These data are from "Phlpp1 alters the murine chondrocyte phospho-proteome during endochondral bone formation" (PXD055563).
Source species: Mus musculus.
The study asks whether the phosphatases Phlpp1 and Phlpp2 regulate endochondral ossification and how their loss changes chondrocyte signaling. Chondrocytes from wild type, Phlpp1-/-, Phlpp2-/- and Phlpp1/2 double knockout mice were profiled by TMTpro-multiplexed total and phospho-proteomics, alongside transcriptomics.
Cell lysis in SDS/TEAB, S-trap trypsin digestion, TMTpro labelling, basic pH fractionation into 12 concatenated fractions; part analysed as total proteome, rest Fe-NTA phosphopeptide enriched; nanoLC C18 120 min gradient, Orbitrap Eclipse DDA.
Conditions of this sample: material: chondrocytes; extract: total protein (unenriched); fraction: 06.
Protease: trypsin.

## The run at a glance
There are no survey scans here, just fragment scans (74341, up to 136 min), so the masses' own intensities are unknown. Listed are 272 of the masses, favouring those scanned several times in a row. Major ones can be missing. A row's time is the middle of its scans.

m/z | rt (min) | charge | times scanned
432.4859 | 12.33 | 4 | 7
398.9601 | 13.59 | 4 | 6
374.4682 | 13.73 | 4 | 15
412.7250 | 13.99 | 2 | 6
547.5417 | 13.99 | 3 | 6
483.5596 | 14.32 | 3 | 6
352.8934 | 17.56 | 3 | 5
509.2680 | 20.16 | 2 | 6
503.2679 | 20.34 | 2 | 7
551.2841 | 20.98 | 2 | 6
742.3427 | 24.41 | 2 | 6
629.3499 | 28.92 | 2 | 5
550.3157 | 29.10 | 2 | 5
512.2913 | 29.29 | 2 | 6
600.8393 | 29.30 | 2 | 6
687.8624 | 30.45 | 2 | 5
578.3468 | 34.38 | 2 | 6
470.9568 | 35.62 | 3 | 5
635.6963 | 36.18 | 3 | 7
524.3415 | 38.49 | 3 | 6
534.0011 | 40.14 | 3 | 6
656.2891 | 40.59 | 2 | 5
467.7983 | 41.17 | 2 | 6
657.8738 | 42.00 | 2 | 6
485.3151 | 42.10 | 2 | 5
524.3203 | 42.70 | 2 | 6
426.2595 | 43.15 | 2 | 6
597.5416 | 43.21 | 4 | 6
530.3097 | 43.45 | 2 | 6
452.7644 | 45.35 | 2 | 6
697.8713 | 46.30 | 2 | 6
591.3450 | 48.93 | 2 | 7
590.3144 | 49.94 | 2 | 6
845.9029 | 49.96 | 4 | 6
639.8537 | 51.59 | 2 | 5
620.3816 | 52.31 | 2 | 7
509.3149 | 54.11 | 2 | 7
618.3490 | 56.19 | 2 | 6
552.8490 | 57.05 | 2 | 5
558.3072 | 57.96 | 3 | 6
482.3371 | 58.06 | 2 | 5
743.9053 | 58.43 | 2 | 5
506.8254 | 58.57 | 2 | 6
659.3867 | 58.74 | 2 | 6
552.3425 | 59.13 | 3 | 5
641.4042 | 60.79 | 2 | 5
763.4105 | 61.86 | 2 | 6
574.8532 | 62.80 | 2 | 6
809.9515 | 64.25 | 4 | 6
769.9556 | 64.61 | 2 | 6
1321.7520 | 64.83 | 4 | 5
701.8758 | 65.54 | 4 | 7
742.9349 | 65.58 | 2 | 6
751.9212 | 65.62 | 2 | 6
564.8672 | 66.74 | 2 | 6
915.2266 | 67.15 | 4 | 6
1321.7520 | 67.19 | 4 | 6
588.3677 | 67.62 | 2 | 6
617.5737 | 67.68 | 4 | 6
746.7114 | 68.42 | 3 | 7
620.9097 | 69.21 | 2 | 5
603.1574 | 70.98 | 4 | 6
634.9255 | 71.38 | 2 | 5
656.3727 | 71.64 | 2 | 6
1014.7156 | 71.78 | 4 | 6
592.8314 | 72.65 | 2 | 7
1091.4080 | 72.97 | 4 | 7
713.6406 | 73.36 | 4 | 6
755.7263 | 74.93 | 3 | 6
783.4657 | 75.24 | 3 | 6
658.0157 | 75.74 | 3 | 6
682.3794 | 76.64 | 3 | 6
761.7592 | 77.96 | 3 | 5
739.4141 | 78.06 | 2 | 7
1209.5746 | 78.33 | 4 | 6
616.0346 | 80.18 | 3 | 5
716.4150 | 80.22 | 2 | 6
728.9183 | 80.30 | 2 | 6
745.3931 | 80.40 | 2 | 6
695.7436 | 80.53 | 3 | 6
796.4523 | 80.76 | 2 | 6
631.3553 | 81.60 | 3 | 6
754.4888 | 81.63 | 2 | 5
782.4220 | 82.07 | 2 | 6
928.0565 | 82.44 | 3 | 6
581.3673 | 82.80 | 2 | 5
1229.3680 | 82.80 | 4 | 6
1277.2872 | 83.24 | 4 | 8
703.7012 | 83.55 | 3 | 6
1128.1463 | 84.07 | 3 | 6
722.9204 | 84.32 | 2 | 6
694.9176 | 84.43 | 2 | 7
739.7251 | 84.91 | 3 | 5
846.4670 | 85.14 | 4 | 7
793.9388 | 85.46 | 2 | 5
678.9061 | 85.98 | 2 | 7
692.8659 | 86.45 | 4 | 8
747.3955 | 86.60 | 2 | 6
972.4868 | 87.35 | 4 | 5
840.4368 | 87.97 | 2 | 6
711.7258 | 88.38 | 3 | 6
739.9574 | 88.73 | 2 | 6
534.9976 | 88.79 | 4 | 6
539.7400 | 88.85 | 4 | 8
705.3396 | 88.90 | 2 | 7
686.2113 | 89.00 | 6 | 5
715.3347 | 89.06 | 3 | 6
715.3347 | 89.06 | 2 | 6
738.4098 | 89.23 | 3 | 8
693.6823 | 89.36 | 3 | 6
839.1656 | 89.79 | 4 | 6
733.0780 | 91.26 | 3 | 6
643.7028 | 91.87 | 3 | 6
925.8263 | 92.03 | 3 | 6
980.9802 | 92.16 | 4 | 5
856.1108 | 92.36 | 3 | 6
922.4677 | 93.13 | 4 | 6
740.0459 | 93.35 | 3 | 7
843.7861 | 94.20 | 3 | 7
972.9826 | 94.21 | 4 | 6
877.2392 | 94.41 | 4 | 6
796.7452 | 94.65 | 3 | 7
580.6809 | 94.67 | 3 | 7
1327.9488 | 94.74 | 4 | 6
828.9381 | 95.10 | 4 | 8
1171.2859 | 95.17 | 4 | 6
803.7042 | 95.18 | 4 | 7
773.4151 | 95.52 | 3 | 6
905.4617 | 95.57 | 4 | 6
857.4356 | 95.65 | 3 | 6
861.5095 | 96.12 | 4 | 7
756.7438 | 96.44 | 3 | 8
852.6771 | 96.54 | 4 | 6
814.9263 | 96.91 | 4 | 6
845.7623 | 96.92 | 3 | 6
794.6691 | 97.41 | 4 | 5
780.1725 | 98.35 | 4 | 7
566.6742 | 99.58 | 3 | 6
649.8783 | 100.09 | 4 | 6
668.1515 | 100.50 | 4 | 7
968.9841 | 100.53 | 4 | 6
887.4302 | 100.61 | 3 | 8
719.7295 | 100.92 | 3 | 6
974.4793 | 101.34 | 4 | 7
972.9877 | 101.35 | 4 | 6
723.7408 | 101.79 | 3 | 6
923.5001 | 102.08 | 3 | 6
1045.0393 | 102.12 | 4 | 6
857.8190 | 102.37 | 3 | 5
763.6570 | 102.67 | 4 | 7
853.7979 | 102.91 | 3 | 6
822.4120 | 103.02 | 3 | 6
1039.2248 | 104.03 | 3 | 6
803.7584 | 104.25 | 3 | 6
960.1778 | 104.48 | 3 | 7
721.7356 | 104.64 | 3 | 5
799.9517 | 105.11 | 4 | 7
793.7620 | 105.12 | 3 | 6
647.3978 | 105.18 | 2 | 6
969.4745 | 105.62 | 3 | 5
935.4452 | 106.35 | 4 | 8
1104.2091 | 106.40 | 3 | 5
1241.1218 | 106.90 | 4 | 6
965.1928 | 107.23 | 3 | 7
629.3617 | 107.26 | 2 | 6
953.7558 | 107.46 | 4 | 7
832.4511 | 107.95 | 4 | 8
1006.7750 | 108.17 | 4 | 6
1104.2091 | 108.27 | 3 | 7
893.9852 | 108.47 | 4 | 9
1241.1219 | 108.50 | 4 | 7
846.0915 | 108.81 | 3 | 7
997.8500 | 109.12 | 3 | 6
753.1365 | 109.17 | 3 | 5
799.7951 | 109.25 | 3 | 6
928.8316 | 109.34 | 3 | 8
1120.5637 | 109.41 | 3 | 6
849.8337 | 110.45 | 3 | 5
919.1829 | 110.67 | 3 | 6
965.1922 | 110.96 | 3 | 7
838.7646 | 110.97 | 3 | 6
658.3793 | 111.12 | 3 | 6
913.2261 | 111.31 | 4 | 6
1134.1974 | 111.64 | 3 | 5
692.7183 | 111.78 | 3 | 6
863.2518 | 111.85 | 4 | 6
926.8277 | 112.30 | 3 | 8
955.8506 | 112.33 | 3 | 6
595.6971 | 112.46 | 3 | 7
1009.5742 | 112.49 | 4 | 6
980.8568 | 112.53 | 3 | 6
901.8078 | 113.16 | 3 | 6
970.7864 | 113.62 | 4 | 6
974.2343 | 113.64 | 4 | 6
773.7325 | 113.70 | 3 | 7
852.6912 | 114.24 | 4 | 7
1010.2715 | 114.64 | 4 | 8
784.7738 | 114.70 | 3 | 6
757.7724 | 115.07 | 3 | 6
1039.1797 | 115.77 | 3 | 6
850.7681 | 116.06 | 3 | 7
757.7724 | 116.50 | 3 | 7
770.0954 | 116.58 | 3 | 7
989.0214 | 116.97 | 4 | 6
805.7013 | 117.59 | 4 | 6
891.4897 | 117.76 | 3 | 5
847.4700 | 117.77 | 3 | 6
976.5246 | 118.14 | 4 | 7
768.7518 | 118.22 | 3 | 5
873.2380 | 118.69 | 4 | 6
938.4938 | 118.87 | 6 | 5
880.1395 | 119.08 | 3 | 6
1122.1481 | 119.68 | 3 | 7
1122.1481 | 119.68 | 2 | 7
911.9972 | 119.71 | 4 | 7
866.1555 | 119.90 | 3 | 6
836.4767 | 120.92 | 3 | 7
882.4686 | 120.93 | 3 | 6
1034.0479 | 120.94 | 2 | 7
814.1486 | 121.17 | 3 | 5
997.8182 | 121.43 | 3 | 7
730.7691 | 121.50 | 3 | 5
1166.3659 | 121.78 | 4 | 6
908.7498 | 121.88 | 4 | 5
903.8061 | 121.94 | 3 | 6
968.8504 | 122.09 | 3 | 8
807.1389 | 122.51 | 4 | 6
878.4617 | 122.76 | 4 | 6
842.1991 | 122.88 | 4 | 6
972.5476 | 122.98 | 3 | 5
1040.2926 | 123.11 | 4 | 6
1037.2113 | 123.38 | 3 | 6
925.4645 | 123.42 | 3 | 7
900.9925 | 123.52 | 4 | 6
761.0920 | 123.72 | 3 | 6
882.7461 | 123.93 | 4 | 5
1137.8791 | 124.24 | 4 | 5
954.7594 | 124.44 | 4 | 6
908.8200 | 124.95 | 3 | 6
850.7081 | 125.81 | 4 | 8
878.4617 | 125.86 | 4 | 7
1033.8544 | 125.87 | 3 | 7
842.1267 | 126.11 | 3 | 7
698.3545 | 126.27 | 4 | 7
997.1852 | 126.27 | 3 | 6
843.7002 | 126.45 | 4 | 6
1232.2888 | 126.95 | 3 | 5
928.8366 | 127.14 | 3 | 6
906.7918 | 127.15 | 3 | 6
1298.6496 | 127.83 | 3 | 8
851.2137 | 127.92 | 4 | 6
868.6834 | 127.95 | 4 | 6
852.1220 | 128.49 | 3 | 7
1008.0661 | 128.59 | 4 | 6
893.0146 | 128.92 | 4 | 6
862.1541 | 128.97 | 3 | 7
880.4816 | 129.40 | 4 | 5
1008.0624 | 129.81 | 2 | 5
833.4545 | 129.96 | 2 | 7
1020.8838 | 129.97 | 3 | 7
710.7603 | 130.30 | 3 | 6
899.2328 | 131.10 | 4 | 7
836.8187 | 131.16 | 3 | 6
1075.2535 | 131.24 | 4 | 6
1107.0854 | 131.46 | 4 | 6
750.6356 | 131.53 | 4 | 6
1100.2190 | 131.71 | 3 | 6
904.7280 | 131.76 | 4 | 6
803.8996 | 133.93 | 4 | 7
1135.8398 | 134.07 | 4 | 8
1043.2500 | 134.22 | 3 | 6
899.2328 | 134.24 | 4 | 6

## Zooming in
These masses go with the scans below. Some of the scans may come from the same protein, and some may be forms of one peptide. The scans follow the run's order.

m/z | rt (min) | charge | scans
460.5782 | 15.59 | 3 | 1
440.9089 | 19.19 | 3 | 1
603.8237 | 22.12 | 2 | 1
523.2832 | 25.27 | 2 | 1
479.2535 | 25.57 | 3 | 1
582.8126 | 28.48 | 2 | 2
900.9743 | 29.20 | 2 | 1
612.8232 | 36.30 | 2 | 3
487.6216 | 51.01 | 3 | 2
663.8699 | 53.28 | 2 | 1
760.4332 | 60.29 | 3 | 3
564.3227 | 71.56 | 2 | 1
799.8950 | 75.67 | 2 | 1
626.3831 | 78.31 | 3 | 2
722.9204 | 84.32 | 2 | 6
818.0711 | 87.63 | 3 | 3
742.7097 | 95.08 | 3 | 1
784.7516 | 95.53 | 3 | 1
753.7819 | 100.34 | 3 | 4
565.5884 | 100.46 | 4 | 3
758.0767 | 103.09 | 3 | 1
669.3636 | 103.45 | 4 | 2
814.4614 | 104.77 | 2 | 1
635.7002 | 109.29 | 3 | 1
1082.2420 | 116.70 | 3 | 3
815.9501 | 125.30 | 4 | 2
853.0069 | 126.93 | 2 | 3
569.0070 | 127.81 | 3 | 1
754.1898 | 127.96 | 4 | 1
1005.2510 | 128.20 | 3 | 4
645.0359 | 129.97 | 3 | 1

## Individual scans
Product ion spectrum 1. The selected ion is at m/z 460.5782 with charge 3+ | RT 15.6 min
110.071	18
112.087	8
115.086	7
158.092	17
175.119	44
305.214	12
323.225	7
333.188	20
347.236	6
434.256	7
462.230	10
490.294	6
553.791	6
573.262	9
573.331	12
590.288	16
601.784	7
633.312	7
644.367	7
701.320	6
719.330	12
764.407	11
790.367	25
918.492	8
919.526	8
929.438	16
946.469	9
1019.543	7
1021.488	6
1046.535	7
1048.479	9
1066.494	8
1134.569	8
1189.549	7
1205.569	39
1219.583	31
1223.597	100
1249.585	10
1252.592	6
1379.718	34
Peptide candidates: {"(+304.21)-ERAEQESAR": "99%"}
Annotation: 112.087: immonium R-17, 158.092: y1-17, 175.119: y1, 305.214: intact tag, 333.188: y3, 434.256: b1, 462.230: y4, 573.262: y5-17, 573.331: b2-17, 590.288: y5, 644.367: b3-17, 701.320: y6-18, 719.330: y6, 790.367: y7, 918.492: b5, 929.438: y8-17, 946.469: y8, 1134.569: b7, 1379.718: precursor

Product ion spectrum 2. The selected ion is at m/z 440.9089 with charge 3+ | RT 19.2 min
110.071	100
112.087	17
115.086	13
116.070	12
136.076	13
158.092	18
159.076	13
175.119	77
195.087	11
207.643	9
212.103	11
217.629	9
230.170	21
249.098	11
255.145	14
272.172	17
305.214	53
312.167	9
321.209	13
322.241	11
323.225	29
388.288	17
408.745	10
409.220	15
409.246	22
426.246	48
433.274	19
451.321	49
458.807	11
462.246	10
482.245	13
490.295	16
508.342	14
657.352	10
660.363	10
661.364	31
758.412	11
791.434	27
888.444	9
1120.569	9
Peptide candidates: {"(+304.21)-QGPNGHPGPR": "99%"}
Annotation: 110.071: immonium H, 112.087: immonium R-17, 158.092: y1-17, 175.119: y1, 195.087: int GH, 212.103: int PN, 255.145: y2-17, 272.172: y2, 305.214: intact tag, 312.167: y3-17, 409.220: y4-17, 426.246: y4, 433.274: b1, 490.295: b2, 758.412: b5, 888.444: y9

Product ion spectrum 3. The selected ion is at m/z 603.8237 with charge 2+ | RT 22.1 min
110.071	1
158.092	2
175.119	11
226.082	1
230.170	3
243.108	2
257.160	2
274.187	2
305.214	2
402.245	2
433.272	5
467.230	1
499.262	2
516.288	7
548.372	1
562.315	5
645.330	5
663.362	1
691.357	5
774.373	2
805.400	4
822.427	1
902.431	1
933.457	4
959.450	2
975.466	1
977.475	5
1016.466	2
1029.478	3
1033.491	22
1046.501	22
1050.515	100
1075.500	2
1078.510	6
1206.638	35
Peptide candidates: {"(+304.21)-QEENQVR": "99%"}
Annotation: 158.092: y1-17, 175.119: y1, 257.160: y2-17, 274.187: y2, 305.214: intact tag, 402.245: y3, 433.272: b1, 499.262: y4-17, 516.288: y4, 562.315: b2, 645.330: y5, 663.362: a3, 691.357: b3, 774.373: y6, 805.400: b4, 933.457: b5, 1206.638: precursor

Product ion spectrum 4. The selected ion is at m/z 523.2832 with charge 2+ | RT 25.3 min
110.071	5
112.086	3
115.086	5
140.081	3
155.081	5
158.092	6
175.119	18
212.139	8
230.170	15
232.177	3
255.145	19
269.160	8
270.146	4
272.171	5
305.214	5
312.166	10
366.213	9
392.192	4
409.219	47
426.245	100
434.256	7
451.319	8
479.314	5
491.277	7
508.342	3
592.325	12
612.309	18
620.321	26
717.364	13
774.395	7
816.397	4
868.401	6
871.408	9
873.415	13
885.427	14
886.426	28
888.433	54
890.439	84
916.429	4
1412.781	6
Peptide candidates: {"(+304.21)-EGEPGPR": "99%"}
Annotation: 112.086: immonium R-17, 155.081: int PG, 158.092: y1-17, 175.119: y1, 255.145: y2-17, 272.171: y2, 305.214: intact tag, 312.166: y3-17, 409.219: y4-17, 426.245: y4, 434.256: b1, 491.277: b2, 592.325: a3, 612.309: y6, 620.321: b3, 774.395: b5

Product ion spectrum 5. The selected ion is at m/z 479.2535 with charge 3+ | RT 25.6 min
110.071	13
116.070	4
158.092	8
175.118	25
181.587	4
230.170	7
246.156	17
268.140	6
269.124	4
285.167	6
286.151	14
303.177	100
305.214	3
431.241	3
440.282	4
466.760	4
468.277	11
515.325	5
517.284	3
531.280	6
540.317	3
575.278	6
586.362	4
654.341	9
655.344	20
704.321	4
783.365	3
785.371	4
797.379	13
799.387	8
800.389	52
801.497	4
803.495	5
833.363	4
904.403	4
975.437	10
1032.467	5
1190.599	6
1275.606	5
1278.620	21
Peptide candidates: {"(+304.21)-RAAEEAEEAR": "99%"}
Annotation: 158.092: y1-17, 175.118: y1, 246.156: y2, 305.214: intact tag, 431.241: b5^2, 466.760: b6^2, 515.325: b2-17, 531.280: b7^2, 575.278: y5, 586.362: b3-17, 704.321: y6, 833.363: y7, 904.403: y8, 975.437: y9, 1190.599: b8

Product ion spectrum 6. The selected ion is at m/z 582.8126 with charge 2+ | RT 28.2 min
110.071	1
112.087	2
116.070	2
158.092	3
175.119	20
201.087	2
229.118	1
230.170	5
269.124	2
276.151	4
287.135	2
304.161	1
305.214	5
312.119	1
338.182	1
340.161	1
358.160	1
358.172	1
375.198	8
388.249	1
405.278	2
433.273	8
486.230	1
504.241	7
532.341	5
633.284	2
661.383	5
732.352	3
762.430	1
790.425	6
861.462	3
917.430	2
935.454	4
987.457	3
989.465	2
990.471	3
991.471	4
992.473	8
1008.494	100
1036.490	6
Peptide candidates: {"(+304.21)-QVEEAER": "99%"}
Annotation: 112.087: immonium R-17, 158.092: y1-17, 175.119: y1, 287.135: y2-17, 304.161: y2, 305.214: intact tag, 358.160: int VEE, 358.172: y3-17, 375.198: y3, 405.278: a1, 433.273: b1, 486.230: y4-18, 504.241: y4, 532.341: b2, 633.284: y5, 661.383: b3, 732.352: y6, 762.430: a4, 790.425: b4, 861.462: b5

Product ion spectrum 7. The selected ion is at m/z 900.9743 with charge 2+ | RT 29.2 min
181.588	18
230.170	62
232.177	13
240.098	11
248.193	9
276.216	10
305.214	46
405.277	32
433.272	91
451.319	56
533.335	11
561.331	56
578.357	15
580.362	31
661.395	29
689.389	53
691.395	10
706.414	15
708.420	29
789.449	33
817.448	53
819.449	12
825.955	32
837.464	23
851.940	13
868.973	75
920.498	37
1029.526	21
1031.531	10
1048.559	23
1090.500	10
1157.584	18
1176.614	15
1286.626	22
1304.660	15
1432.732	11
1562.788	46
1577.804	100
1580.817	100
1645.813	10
Peptide candidates: {"(+304.21)-QQQQM(+15.99)EQEK(+304.21)": "99%"}
Annotation: 305.214: intact tag, 405.277: a1, 433.272: b1, 451.319: y1, 533.335: a2, 561.331: b2, 580.362: y2, 661.395: a3, 689.389: b3, 691.395: y3-17, 708.420: y3, 789.449: a4, 817.448: b4, 819.449: y4-18, 837.464: y4, 868.973: precursor-64^2, 920.498: y5-64, 1029.526: b6-64, 1048.559: y6-64, 1157.584: b7-64, 1176.614: y7-64, 1286.626: b8-64

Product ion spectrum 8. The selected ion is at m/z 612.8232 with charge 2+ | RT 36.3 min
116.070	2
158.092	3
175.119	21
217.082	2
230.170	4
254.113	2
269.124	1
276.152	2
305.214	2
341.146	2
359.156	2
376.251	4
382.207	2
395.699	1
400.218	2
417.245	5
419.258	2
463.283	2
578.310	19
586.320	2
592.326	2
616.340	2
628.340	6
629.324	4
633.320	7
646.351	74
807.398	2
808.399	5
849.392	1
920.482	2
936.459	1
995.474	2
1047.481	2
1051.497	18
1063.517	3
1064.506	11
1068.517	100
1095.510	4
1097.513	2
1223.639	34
Peptide candidates: {"(+304.21)-ASESELER": "90%"}
Annotation: 158.092: y1-17, 175.119: y1, 305.214: intact tag, 376.251: b1, 400.218: y3-17, 417.245: y3, 463.283: b2, 592.326: b3, 633.320: y5, 808.399: b5, 849.392: y7

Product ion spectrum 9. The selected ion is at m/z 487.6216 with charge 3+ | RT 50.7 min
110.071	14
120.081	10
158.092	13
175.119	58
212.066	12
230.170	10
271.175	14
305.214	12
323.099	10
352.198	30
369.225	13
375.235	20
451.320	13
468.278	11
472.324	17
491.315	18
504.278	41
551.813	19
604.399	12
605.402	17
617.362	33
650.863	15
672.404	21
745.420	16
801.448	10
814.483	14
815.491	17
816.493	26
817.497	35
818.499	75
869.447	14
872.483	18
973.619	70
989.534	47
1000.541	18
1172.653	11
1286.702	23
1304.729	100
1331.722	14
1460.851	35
Peptide candidates: {"(+304.21)-RQAEAELALR": "99%"}
Annotation: 158.092: y1-17, 175.119: y1, 271.175: y2-17, 305.214: intact tag, 472.324: y4, 551.813: b7^2, 672.404: y6, 801.448: y7, 872.483: y8, 989.534: b6, 1000.541: y9, 1460.851: precursor

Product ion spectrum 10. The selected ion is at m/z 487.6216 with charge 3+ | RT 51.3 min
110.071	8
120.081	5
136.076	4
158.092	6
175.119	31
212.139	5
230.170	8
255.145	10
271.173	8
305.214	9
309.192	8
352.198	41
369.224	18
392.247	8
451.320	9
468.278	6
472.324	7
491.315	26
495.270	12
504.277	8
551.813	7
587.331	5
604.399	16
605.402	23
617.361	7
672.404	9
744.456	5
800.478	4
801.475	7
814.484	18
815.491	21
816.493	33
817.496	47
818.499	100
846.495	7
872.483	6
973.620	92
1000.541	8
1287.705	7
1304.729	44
Same precursor as scan 9. Recurring here: scan 9's b7^2, y1, y4, y6, y8 and y9.
Peptide candidates: {"(+304.21)-RQAEAELALR": "90%"}
Annotation: 158.092: y1-17, 175.119: y1, 271.173: y2-17, 305.214: intact tag, 472.324: y4, 495.270: b6^2, 551.813: b7^2, 587.331: b8^2, 672.404: y6, 872.483: y8, 1000.541: y9

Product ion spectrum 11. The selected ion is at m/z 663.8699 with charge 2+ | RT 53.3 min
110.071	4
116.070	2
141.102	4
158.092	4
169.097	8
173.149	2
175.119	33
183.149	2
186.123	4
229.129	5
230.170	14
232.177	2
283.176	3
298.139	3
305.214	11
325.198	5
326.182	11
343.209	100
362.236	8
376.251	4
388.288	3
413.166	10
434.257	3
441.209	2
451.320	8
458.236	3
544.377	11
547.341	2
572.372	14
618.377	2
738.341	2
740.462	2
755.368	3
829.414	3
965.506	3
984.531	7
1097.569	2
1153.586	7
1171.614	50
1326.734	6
Peptide candidates: {"(+304.21)-GPLPAEDPAR": "99%"}
Annotation: 141.102: int PA-28, 158.092: y1-17, 169.097: int PA, 175.119: y1, 229.129: y2-17, 298.139: int PAE, 305.214: intact tag, 325.198: y3-18, 326.182: y3-17, 343.209: y3, 362.236: b1, 413.166: int PAED, 441.209: y4-17, 458.236: y4, 544.377: a3, 572.372: b3, 738.341: y7-17, 740.462: b5, 755.368: y7, 965.506: y9, 984.531: b7, 1326.734: precursor

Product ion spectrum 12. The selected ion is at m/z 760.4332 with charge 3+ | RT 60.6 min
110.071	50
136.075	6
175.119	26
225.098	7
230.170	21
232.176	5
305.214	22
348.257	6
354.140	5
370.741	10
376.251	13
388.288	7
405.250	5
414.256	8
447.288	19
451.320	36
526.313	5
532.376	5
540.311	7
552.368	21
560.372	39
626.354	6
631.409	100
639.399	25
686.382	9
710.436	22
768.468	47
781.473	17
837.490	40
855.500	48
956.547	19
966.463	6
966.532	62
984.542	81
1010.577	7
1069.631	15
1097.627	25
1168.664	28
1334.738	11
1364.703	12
Peptide candidates: {"(+304.21)-AALAHSEIATTQAASTK(+304.21)": "99%"}
Annotation: 110.071: immonium H, 225.098: int HS, 305.214: intact tag, 348.257: a1, 354.140: int HSE, 376.251: b1, 447.288: b2, 451.320: y1, 532.376: a3, 540.311: b8-18^2, 552.368: y2, 560.372: b3, 626.354: b10-18^2, 631.409: b4, 639.399: y3, 710.436: y4, 768.468: b5, 781.473: y5, 837.490: b6-18, 855.500: b6, 956.547: a7, 966.532: b7-18, 984.542: b7, 1010.577: y7, 1069.631: a8, 1097.627: b8, 1168.664: b9

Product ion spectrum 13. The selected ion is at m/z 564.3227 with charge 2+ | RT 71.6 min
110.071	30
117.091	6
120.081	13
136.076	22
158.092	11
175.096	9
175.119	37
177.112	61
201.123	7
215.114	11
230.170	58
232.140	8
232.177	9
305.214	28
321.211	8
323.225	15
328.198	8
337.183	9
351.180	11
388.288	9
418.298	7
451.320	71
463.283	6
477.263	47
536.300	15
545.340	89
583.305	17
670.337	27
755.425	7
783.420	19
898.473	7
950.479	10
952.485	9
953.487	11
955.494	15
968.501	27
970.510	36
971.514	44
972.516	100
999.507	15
Peptide candidates: {"(+304.21)-YDSLLGR": "99%"}
Annotation: 136.076: immonium Y, 158.092: y1-17, 175.119: y1, 215.114: y2-17, 232.140: y2, 305.214: intact tag, 328.198: y3-17, 545.340: y5, 583.305: b2, 670.337: b3, 755.425: a4, 783.420: b4

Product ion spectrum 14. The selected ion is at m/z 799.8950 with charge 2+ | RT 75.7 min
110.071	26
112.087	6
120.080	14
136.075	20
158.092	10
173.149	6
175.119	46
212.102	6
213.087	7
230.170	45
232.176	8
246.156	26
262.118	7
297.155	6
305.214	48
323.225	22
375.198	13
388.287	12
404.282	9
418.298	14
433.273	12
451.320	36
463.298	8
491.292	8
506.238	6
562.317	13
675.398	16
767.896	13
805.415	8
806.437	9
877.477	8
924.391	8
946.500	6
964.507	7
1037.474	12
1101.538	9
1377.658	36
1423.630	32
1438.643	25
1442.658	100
Peptide candidates: {"(+304.21)-QELMASMEEAR": "99%"}
Annotation: 112.087: immonium R-17, 158.092: y1-17, 175.119: y1, 246.156: y2, 305.214: intact tag, 375.198: y3, 433.273: b1, 562.317: b2, 675.398: b3, 806.437: b4, 877.477: b5, 924.391: y8, 946.500: b6-18, 964.507: b6, 1037.474: y9

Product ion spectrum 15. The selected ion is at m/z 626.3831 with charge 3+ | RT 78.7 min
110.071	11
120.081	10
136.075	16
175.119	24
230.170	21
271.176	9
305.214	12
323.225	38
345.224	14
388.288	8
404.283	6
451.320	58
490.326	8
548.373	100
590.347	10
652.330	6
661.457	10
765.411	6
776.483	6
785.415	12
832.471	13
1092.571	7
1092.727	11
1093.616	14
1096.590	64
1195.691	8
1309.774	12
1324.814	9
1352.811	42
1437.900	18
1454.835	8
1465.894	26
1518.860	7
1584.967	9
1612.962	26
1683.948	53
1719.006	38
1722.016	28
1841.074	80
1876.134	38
Peptide candidates: {"(+304.21)-K(+304.21)ELIPAEEALR": "90%"}
Annotation: 175.119: y1, 271.176: y2-17, 305.214: intact tag, 490.326: b3^2, 785.415: y7, 1092.727: b4

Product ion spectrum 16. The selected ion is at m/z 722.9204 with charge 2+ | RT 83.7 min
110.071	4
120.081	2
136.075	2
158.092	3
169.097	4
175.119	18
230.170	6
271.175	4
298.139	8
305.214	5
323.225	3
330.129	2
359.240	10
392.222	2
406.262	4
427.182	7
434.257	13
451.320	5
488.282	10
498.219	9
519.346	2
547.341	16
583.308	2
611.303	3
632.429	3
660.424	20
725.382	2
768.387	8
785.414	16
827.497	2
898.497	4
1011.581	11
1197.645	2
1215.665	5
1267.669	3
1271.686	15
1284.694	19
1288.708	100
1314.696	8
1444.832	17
Relative to scan 15, the neutral mass is about 432.30 Da lighter. The peaks in common include that scan's y1 and y7. Moved by the same mass: that scan's b4 to 660.424 (b3 here).
Peptide candidates: {"(+304.21)-ELIPAEEALR": "99%"}
Annotation: 158.092: y1-17, 175.119: y1, 271.175: y2-17, 298.139: int PAE, 305.214: intact tag, 330.129: int AEE, 359.240: y3, 406.262: a1, 427.182: int PAEE, 434.257: b1, 488.282: y4, 498.219: int PAEEA, 519.346: a2, 547.341: b2, 611.303: int PAEEAL, 632.429: a3, 660.424: b3, 768.387: y7-17, 785.414: y7, 898.497: y8, 1011.581: y9, 1444.832: precursor

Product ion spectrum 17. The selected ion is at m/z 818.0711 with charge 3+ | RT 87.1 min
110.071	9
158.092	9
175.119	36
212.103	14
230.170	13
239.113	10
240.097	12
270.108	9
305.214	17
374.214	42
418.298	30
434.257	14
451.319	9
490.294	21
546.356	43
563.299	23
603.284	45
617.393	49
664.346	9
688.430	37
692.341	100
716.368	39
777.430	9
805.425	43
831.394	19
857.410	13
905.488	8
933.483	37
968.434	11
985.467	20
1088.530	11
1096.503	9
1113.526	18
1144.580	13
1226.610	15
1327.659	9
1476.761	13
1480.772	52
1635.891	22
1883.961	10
Peptide candidates: {"(+304.21)-EEELQQTLQQEQNM(+15.99)LDR": "90%"}
Annotation: 158.092: y1-17, 175.119: y1, 305.214: intact tag, 434.257: b1, 563.299: b2, 664.346: a3, 692.341: b3, 777.430: a4, 805.425: b4, 857.410: y7-64, 905.488: a5, 933.483: b5, 985.467: y8-64, 1113.526: y9-64, 1144.580: b7-18, 1226.610: y10-64, 1327.659: y11-64

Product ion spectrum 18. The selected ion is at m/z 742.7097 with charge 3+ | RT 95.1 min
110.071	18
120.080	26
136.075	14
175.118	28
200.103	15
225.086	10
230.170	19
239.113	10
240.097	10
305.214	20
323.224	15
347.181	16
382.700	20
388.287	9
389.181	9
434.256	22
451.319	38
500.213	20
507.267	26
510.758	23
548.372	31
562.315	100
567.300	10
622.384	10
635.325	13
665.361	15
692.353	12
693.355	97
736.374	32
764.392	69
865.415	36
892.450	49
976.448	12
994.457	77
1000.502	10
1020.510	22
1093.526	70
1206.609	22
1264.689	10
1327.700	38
Peptide candidates: {"(+304.21)-EQMAQQLVEETQGFQR": "99%"}
Annotation: 120.080: immonium F, 175.118: y1, 200.103: int AQ, 305.214: intact tag, 434.256: b1, 507.267: y4, 562.315: b2, 635.325: y5, 665.361: a3, 693.355: b3, 736.374: y6, 764.392: b4, 865.415: y7, 892.450: b5, 976.448: y8-18, 994.457: y8, 1020.510: b6, 1093.526: y9, 1206.609: y10

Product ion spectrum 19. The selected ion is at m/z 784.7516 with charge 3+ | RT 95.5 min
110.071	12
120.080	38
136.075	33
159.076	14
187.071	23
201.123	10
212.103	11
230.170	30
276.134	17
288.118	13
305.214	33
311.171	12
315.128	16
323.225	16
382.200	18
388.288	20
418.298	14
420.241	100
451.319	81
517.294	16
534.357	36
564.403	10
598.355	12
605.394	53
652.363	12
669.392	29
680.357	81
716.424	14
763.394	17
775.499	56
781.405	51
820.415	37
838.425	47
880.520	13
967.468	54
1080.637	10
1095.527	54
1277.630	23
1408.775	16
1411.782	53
Peptide candidates: {"(+304.21)-DPYTGEQISLFQAM(+15.99)K(+304.21)": "99%"}
Annotation: 120.080: immonium F, 136.075: immonium Y, 159.076: int TG, 187.071: int GE, 201.123: int IS, 276.134: int FQ, 288.118: int TGE, 305.214: intact tag, 315.128: int GEQ, 420.241: b1, 451.319: y1, 517.294: b2, 534.357: y2-64, 598.355: y2, 605.394: y3-64, 652.363: a3, 669.392: y3, 680.357: b3, 763.394: b4-18, 781.405: b4, 820.415: b5-18, 838.425: b5, 880.520: y5-64, 967.468: b6, 1080.637: y7-64, 1095.527: b7, 1277.630: b9-18

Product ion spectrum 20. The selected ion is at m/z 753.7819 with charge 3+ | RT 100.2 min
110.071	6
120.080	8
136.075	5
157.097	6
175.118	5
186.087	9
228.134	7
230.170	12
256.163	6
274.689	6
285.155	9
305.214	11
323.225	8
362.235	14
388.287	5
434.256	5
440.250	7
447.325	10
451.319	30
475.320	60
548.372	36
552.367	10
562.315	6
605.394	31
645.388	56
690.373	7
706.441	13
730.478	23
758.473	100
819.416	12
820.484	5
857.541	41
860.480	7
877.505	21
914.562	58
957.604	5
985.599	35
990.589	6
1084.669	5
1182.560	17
Peptide candidates: {"(+304.21)-GIP(+15.99)GIVGAVGQIGNTGPK(+304.21)": "75%"}
Annotation: 157.097: int VG, 186.087: int GQ, 228.134: int VGA, 274.689: y2^2, 285.155: int VGQ, 305.214: intact tag, 362.235: b1, 440.250: int P(+15.99)GIVG, 447.325: a2, 451.319: y1, 475.320: b2, 548.372: y2, 605.394: y3, 645.388: b4, 706.441: y4, 730.478: a5, 758.473: b5, 820.484: y5, 857.541: b6, 860.480: y6-17, 877.505: y6, 914.562: b7, 957.604: a8, 985.599: b8, 990.589: y7, 1084.669: b9

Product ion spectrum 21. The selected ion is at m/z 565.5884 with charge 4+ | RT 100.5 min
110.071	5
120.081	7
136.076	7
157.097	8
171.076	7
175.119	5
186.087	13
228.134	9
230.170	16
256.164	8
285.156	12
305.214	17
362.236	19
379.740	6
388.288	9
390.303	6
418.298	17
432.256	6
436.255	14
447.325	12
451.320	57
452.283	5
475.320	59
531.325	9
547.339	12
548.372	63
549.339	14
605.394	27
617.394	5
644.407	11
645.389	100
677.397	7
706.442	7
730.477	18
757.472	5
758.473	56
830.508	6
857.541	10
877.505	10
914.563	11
Peptide candidates: {"(+304.21)-GIP(+15.99)GIVGAVGQIGNTGPK(+304.21)": "75%"}
Annotation: 157.097: int VG, 171.076: int P(+15.99)G, 186.087: int GQ, 228.134: int VGA, 285.156: int VGQ, 305.214: intact tag, 362.236: b1, 447.325: a2, 451.320: y1, 475.320: b2, 548.372: y2, 605.394: y3, 617.394: a4, 645.389: b4, 706.442: y4, 730.477: a5, 758.473: b5, 857.541: b6, 877.505: y6, 914.563: b7

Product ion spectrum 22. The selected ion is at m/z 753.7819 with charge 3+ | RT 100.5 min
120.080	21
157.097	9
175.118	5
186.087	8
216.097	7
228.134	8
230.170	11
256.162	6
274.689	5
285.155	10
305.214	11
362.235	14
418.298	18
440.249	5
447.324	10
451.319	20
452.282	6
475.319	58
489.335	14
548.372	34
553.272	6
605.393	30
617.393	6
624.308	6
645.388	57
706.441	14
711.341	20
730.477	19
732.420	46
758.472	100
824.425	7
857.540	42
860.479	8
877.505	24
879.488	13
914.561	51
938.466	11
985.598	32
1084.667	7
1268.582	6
Peptide candidates: {"(+304.21)-GIP(+15.99)GIVGAVGQIGNTGPK(+304.21)": "75%"}
Annotation: 157.097: int VG, 186.087: int GQ, 216.097: int NT, 228.134: int VGA, 274.689: y2^2, 285.155: int VGQ, 305.214: intact tag, 362.235: b1, 440.249: int P(+15.99)GIVG, 447.324: a2, 451.319: y1, 475.319: b2, 548.372: y2, 605.393: y3, 617.393: a4, 645.388: b4, 706.441: y4, 730.477: a5, 758.472: b5, 857.540: b6, 860.479: y6-17, 877.505: y6, 914.561: b7, 985.598: b8, 1084.667: b9

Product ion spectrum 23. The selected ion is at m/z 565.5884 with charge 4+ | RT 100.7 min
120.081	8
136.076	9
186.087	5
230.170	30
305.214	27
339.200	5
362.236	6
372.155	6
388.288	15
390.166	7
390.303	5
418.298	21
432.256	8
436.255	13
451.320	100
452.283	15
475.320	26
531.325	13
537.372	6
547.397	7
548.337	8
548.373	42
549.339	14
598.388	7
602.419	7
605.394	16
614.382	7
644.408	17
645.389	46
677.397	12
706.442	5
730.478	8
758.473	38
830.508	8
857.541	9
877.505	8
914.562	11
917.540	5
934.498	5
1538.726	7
Peptide candidates: {"(+304.21)-GIP(+15.99)GIVGAVGQIGNTGPK(+304.21)": "75%"}
Annotation: 186.087: int GQ, 305.214: intact tag, 362.236: b1, 451.320: y1, 475.320: b2, 548.373: y2, 605.394: y3, 645.389: b4, 706.442: y4, 730.478: a5, 758.473: b5, 857.541: b6, 877.505: y6, 914.562: b7

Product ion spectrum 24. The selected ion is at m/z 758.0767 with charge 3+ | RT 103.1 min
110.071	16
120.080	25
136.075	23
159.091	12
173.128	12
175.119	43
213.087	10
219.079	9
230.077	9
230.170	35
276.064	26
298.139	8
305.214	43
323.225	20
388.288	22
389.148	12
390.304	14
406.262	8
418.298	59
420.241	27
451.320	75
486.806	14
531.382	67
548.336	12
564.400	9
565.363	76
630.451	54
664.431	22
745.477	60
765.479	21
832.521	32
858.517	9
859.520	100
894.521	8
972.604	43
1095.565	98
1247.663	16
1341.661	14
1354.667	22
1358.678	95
Peptide candidates: {"(+304.21)-ILVDNLC(+57.02)DMETVNK(+304.21)": "99%"}
Annotation: 230.077: int DN, 276.064: int C(+57.02)D, 305.214: intact tag, 389.148: int LC(+57.02)D, 390.304: a1, 418.298: b1, 451.320: y1, 531.382: b2, 548.336: y2-17, 565.363: y2, 630.451: b3, 664.431: y3, 745.477: b4, 765.479: y4, 859.520: b5, 894.521: y5, 972.604: b6, 1247.663: b8

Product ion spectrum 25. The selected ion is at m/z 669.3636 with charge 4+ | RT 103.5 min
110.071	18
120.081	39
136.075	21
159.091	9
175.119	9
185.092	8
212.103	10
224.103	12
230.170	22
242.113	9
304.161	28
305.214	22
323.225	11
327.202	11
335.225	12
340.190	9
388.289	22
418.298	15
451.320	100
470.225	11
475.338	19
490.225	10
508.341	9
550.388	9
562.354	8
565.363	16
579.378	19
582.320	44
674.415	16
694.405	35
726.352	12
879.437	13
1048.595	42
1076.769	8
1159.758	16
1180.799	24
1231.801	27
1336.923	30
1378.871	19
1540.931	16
Peptide candidates: {"(+304.21)-VLK(+304.21)PGGAFYFMEHVADER": "90%"}
Annotation: 110.071: immonium H, 120.081: immonium F, 136.075: immonium Y, 175.119: y1, 212.103: int PGG, 304.161: y2, 305.214: intact tag, 475.338: b3^2, 490.225: y4, 726.352: y6, 1231.801: b7, 1378.871: b8

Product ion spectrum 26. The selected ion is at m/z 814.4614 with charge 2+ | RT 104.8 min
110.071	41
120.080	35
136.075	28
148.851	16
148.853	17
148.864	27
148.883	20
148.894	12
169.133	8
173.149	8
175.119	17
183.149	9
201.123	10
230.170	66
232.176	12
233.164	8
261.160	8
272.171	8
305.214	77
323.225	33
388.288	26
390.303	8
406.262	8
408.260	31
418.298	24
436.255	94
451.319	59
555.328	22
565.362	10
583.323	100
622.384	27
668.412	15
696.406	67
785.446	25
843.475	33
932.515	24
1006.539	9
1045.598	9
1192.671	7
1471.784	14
Peptide candidates: {"(+304.21)-MFIFYGNK(+304.21)": "99%"}
Annotation: 120.080: immonium F, 136.075: immonium Y, 233.164: int FI-28, 261.160: int FI, 305.214: intact tag, 408.260: a1, 436.255: b1, 451.319: y1, 555.328: a2, 565.362: y2, 583.323: b2, 622.384: y3, 668.412: a3, 696.406: b3, 785.446: y4, 843.475: b4, 932.515: y5, 1006.539: b5, 1045.598: y6, 1192.671: y7

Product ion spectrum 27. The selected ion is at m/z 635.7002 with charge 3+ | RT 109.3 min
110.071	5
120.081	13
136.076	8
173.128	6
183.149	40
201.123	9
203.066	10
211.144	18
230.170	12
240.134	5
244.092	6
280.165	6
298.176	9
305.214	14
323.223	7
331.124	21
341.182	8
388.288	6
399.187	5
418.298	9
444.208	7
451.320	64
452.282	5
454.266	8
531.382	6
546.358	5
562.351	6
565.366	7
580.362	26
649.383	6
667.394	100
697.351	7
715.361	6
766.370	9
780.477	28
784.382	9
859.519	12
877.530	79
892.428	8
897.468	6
Peptide candidates: {"SDQLTGLSLLPLSEK(+304.21)": "99%"}
Annotation: 173.128: int LS-28, 183.149: int LP-28, 201.123: int LS, 203.066: b2, 211.144: int LP, 244.092: int DQ, 280.165: int PLS-18, 298.176: int PLS, 305.214: intact tag, 331.124: b3, 444.208: b4, 451.320: y1, 562.351: y2-18, 580.362: y2, 649.383: y3-18, 667.394: y3, 697.351: b7-18, 715.361: b7, 780.477: y4, 784.382: b8-18, 859.519: y5-18, 877.530: y5, 897.468: b9-18

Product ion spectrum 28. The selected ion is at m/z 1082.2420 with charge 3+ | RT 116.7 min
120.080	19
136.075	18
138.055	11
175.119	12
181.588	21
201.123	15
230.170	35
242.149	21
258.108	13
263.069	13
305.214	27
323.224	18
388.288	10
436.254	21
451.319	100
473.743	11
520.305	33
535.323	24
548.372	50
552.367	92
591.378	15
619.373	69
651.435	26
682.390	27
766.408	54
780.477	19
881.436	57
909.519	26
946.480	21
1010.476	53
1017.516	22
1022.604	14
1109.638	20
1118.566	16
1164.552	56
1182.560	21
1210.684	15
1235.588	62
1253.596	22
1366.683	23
Peptide candidates: {"(+304.21)-SQVM(+15.99)DEATALQLQEGLTSIEEVTK(+304.21)": "99%"}
Annotation: 201.123: int SI, 242.149: int LQ, 258.108: int QE, 263.069: int M(+15.99)D, 305.214: intact tag, 451.319: y1, 520.305: b2, 552.367: y2, 591.378: a3, 619.373: b3, 651.435: y3, 682.390: y10-17^2, 766.408: b4, 780.477: y4, 881.436: b5, 909.519: y5, 946.480: b6-64, 1010.476: b6, 1017.516: b7-64, 1022.604: y6, 1109.638: y7, 1118.566: b8-64, 1164.552: b8-18, 1182.560: b8, 1210.684: y8, 1235.588: b9-18, 1253.596: b9, 1366.683: b10

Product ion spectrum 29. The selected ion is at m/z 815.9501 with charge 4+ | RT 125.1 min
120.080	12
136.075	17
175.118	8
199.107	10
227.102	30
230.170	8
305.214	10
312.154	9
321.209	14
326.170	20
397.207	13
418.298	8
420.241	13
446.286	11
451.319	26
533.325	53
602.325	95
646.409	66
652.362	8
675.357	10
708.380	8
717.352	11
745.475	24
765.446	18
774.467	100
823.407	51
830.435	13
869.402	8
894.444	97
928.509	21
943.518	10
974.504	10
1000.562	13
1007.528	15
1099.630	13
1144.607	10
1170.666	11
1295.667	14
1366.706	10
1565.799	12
Peptide candidates: {"(+304.21)-DLLQPEVAVALLEAQAGTGHIIDPATSAR": "99%"}
Annotation: 175.118: y1, 199.107: int PE-28, 227.102: int PE, 305.214: intact tag, 326.170: int PEV, 397.207: int PEVA, 420.241: b1, 533.325: b2, 602.325: y6, 646.409: b3, 717.352: y7, 774.467: b4, 830.435: y8, 943.518: y9, 1000.562: b6, 1099.630: b7, 1170.666: b8, 1295.667: y13, 1366.706: y14, 1565.799: y16

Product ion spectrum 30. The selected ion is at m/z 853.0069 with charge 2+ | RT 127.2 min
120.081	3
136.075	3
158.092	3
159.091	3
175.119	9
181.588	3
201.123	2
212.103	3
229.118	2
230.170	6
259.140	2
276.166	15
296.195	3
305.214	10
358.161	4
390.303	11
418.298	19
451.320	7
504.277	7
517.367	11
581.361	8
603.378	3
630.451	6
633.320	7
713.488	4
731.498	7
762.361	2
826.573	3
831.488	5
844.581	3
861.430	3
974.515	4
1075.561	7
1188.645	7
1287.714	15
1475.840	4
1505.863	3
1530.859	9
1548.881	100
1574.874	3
Peptide candidates: {"(+304.21)-IVITIVEEVETR": "99%"}
Annotation: 158.092: y1-17, 175.119: y1, 201.123: int VE-28, 229.118: int VE, 259.140: y2-17, 276.166: y2, 305.214: intact tag, 358.161: int VEE, 390.303: a1, 418.298: b1, 504.277: y4, 517.367: b2, 630.451: b3, 633.320: y5, 713.488: b4-18, 731.498: b4, 762.361: y6, 826.573: b5-18, 844.581: b5, 861.430: y7, 974.515: y8, 1075.561: y9, 1188.645: y10, 1287.714: y11

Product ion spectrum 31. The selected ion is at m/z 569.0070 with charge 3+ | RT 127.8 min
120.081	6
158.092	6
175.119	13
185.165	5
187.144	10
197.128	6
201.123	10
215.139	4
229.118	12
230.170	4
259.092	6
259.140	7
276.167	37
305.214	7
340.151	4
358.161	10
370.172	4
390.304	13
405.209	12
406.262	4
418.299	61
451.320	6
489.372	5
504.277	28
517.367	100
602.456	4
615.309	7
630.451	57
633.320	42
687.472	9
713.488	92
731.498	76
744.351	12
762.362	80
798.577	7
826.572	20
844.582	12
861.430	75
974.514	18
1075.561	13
Same neutral mass as scan 30, at another charge. The peaks in common include that scan's y1, y2, y4, y5, y6, y7, y8 and y9.
Peptide candidates: {"(+304.21)-IVITIVEEVETR": "99%"}
Annotation: 158.092: y1-17, 175.119: y1, 187.144: int IT-28, 197.128: int IT-18, 201.123: int VE-28, 215.139: int IT, 229.118: int VE, 259.092: int EE, 259.140: y2-17, 276.167: y2, 305.214: intact tag, 340.151: int VEE-18, 358.161: int VEE, 390.304: a1, 405.209: y3, 418.299: b1, 489.372: a2, 504.277: y4, 517.367: b2, 602.456: a3, 615.309: y5-18, 630.451: b3, 633.320: y5, 713.488: b4-18, 731.498: b4, 744.351: y6-18, 762.362: y6, 826.572: b5-18, 844.582: b5, 861.430: y7, 974.514: y8, 1075.561: y9

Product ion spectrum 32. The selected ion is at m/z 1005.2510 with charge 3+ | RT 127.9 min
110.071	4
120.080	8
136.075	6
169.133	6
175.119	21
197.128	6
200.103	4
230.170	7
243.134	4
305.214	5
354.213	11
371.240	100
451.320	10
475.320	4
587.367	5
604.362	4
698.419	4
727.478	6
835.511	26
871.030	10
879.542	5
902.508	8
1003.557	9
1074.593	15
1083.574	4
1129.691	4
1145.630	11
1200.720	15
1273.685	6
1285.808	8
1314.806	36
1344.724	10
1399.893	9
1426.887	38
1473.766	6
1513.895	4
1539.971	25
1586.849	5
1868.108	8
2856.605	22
Peptide candidates: {"(+304.21)-GLLRPSTATLLLEAQAATGFLVDPVR": "99%"}
Annotation: 120.080: immonium F, 169.133: int PV-28, 175.119: y1, 197.128: int PV, 200.103: int AQ, 243.134: int LE, 305.214: intact tag, 354.213: y3-17, 371.240: y3, 475.320: b2, 698.419: y6, 727.478: b4-17, 835.511: b13^2, 871.030: b14^2, 902.508: y8, 1003.557: y9, 1074.593: y10, 1145.630: y11, 1273.685: y12, 1314.806: b10, 1344.724: y13, 1473.766: y14, 1586.849: y15

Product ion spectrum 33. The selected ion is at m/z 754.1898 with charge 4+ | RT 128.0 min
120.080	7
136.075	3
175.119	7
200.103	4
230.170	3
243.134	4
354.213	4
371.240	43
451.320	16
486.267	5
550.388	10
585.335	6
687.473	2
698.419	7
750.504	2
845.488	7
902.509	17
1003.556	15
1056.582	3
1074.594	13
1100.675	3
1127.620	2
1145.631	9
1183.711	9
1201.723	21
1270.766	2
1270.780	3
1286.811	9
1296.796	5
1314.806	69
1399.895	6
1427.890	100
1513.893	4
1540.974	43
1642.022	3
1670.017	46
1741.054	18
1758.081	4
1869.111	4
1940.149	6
The same neutral mass as scan 32, at another charge and at about the same time. Shared peaks include that scan's b10, y1, y3, y6, y8, y9, y10 and y11.
Peptide candidates: {"(+304.21)-GLLRPSTATLLLEAQAATGFLVDPVR": "99%"}
Annotation: 120.080: immonium F, 175.119: y1, 200.103: int AQ, 243.134: int LE, 354.213: y3-17, 371.240: y3, 486.267: y4, 585.335: y5, 698.419: y6, 845.488: y7, 902.509: y8, 1003.556: y9, 1056.582: y10-18, 1074.594: y10, 1100.675: b8, 1127.620: y11-18, 1145.631: y11, 1183.711: b9-18, 1201.723: b9, 1286.811: a10, 1296.796: b10-18, 1314.806: b10, 1399.895: a11, 1427.890: b11, 1540.974: b12, 1642.022: a13, 1670.017: b13, 1741.054: b14, 1869.111: b15, 1940.149: b16

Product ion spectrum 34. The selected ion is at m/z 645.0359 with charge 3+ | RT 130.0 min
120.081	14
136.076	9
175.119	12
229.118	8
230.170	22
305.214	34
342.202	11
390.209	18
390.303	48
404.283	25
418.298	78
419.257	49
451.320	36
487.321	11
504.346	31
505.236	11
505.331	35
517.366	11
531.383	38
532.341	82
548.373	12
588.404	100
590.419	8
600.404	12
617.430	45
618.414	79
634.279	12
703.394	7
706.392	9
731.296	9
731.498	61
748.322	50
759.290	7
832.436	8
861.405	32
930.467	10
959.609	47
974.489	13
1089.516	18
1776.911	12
Peptide candidates: {"(+304.21)-VTILLDLLNEDNTR": "99%"}
Annotation: 175.119: y1, 229.118: int LD, 305.214: intact tag, 342.202: int LLD, 390.209: y3, 404.283: b1, 487.321: b2-18, 505.236: y4, 505.331: b2, 590.419: a3, 600.404: b3-18, 618.414: b3, 634.279: y5, 731.296: y6-17, 731.498: b4, 748.322: y6, 861.405: y7, 959.609: b6, 974.489: y8, 1089.516: y9

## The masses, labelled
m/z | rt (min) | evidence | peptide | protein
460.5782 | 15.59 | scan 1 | (+304.21)-ERAEQESAR | Plec
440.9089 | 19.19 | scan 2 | (+304.21)-QGPNGHPGPR | Col9a2
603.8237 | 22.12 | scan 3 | (+304.21)-QEENQVR | Rnf213
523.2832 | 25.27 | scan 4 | (+304.21)-EGEPGPR | Col9a2
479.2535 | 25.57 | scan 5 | (+304.21)-RAAEEAEEAR | Plec
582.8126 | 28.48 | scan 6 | (+304.21)-QVEEAER | Plec
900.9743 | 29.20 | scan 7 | (+304.21)-QQQQM(+15.99)EQEK(+304.21) | Plec
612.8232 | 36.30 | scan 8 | (+304.21)-ASESELER | Plec
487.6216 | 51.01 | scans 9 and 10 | (+304.21)-RQAEAELALR | Plec
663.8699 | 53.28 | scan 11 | (+304.21)-GPLPAEDPAR | Plec
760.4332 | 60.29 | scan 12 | (+304.21)-AALAHSEIATTQAASTK(+304.21) | Plec
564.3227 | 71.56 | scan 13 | (+304.21)-YDSLLGR | Ppp1r12a
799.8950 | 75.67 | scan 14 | (+304.21)-QELMASMEEAR | Plec
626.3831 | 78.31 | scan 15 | (+304.21)-K(+304.21)ELIPAEEALR | Plec
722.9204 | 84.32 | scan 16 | (+304.21)-ELIPAEEALR | Plec
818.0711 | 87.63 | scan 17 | (+304.21)-EEELQQTLQQEQNM(+15.99)LDR | Plec
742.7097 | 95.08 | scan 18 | (+304.21)-EQMAQQLVEETQGFQR | Plec
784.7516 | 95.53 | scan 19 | (+304.21)-DPYTGEQISLFQAM(+15.99)K(+304.21) | Plec
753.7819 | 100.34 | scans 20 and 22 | (+304.21)-GIP(+15.99)GIVGAVGQIGNTGPK(+304.21) (uncertain) | Col9a2, if the peptide is right
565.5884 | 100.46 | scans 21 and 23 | (+304.21)-GIP(+15.99)GIVGAVGQIGNTGPK(+304.21) (uncertain) | Col9a2, if the peptide is right
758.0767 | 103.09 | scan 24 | (+304.21)-ILVDNLC(+57.02)DMETVNK(+304.21) | Ppp1r12a
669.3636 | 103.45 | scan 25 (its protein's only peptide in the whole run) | (+304.21)-VLK(+304.21)PGGAFYFMEHVADER | Tmt1a (rests on one peptide)
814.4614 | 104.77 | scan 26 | (+304.21)-MFIFYGNK(+304.21) | Ap2a2
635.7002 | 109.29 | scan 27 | SDQLTGLSLLPLSEK(+304.21) | Plec
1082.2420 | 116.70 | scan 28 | (+304.21)-SQVM(+15.99)DEATALQLQEGLTSIEEVTK(+304.21) | Plec
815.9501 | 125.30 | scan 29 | (+304.21)-DLLQPEVAVALLEAQAGTGHIIDPATSAR | Plec
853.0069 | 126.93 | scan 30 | (+304.21)-IVITIVEEVETR | Plec
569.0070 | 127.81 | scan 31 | (+304.21)-IVITIVEEVETR | Plec
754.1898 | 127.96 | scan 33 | (+304.21)-GLLRPSTATLLLEAQAATGFLVDPVR | Plec
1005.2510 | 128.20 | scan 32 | (+304.21)-GLLRPSTATLLLEAQAATGFLVDPVR | Plec
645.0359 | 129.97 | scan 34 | (+304.21)-VTILLDLLNEDNTR | Rnf213

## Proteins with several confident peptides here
- Scans 1, 5, 6, 7, 8, 9, 10, 11, 12, 14, 15, 16, 17, 18, 19, 27, 28, 29, 30, 31, 32 and 33: 19 peptides of Plectin (Plec, Q9QXS1). These scans cover residues 131-140, 1656-1665, 2046-2053, 2171-2179, 2207-2223, 2233-2242, 2255-2261, 2496-2511, 2682-2701, 2752-2768, 2923-2937, 3191-3219, 3345-3359, 3431-3442, 3522-3547, 3932-3942 and 4044-4067 of its 4691 residues.
- Scans 2 and 4: 2 peptides of Collagen alpha-2(IX) chain (Col9a2, Q07643). These scans cover residues 368-374 and 569-578 of its 688 residues. Scans 20, 21, 22 and 23 may belong here too.
- Scans 3 and 34: 2 peptides of E3 ubiquitin-protein ligase RNF213 (Rnf213, E9Q555). These scans cover residues 3506-3519 and 3538-3544 of its 5148 residues.
- Scans 13 and 24: 2 peptides of Protein phosphatase 1 regulatory subunit 12A (Ppp1r12a, Q9DBR7). These scans cover residues 250-263 and 900-906 of its 1029 residues.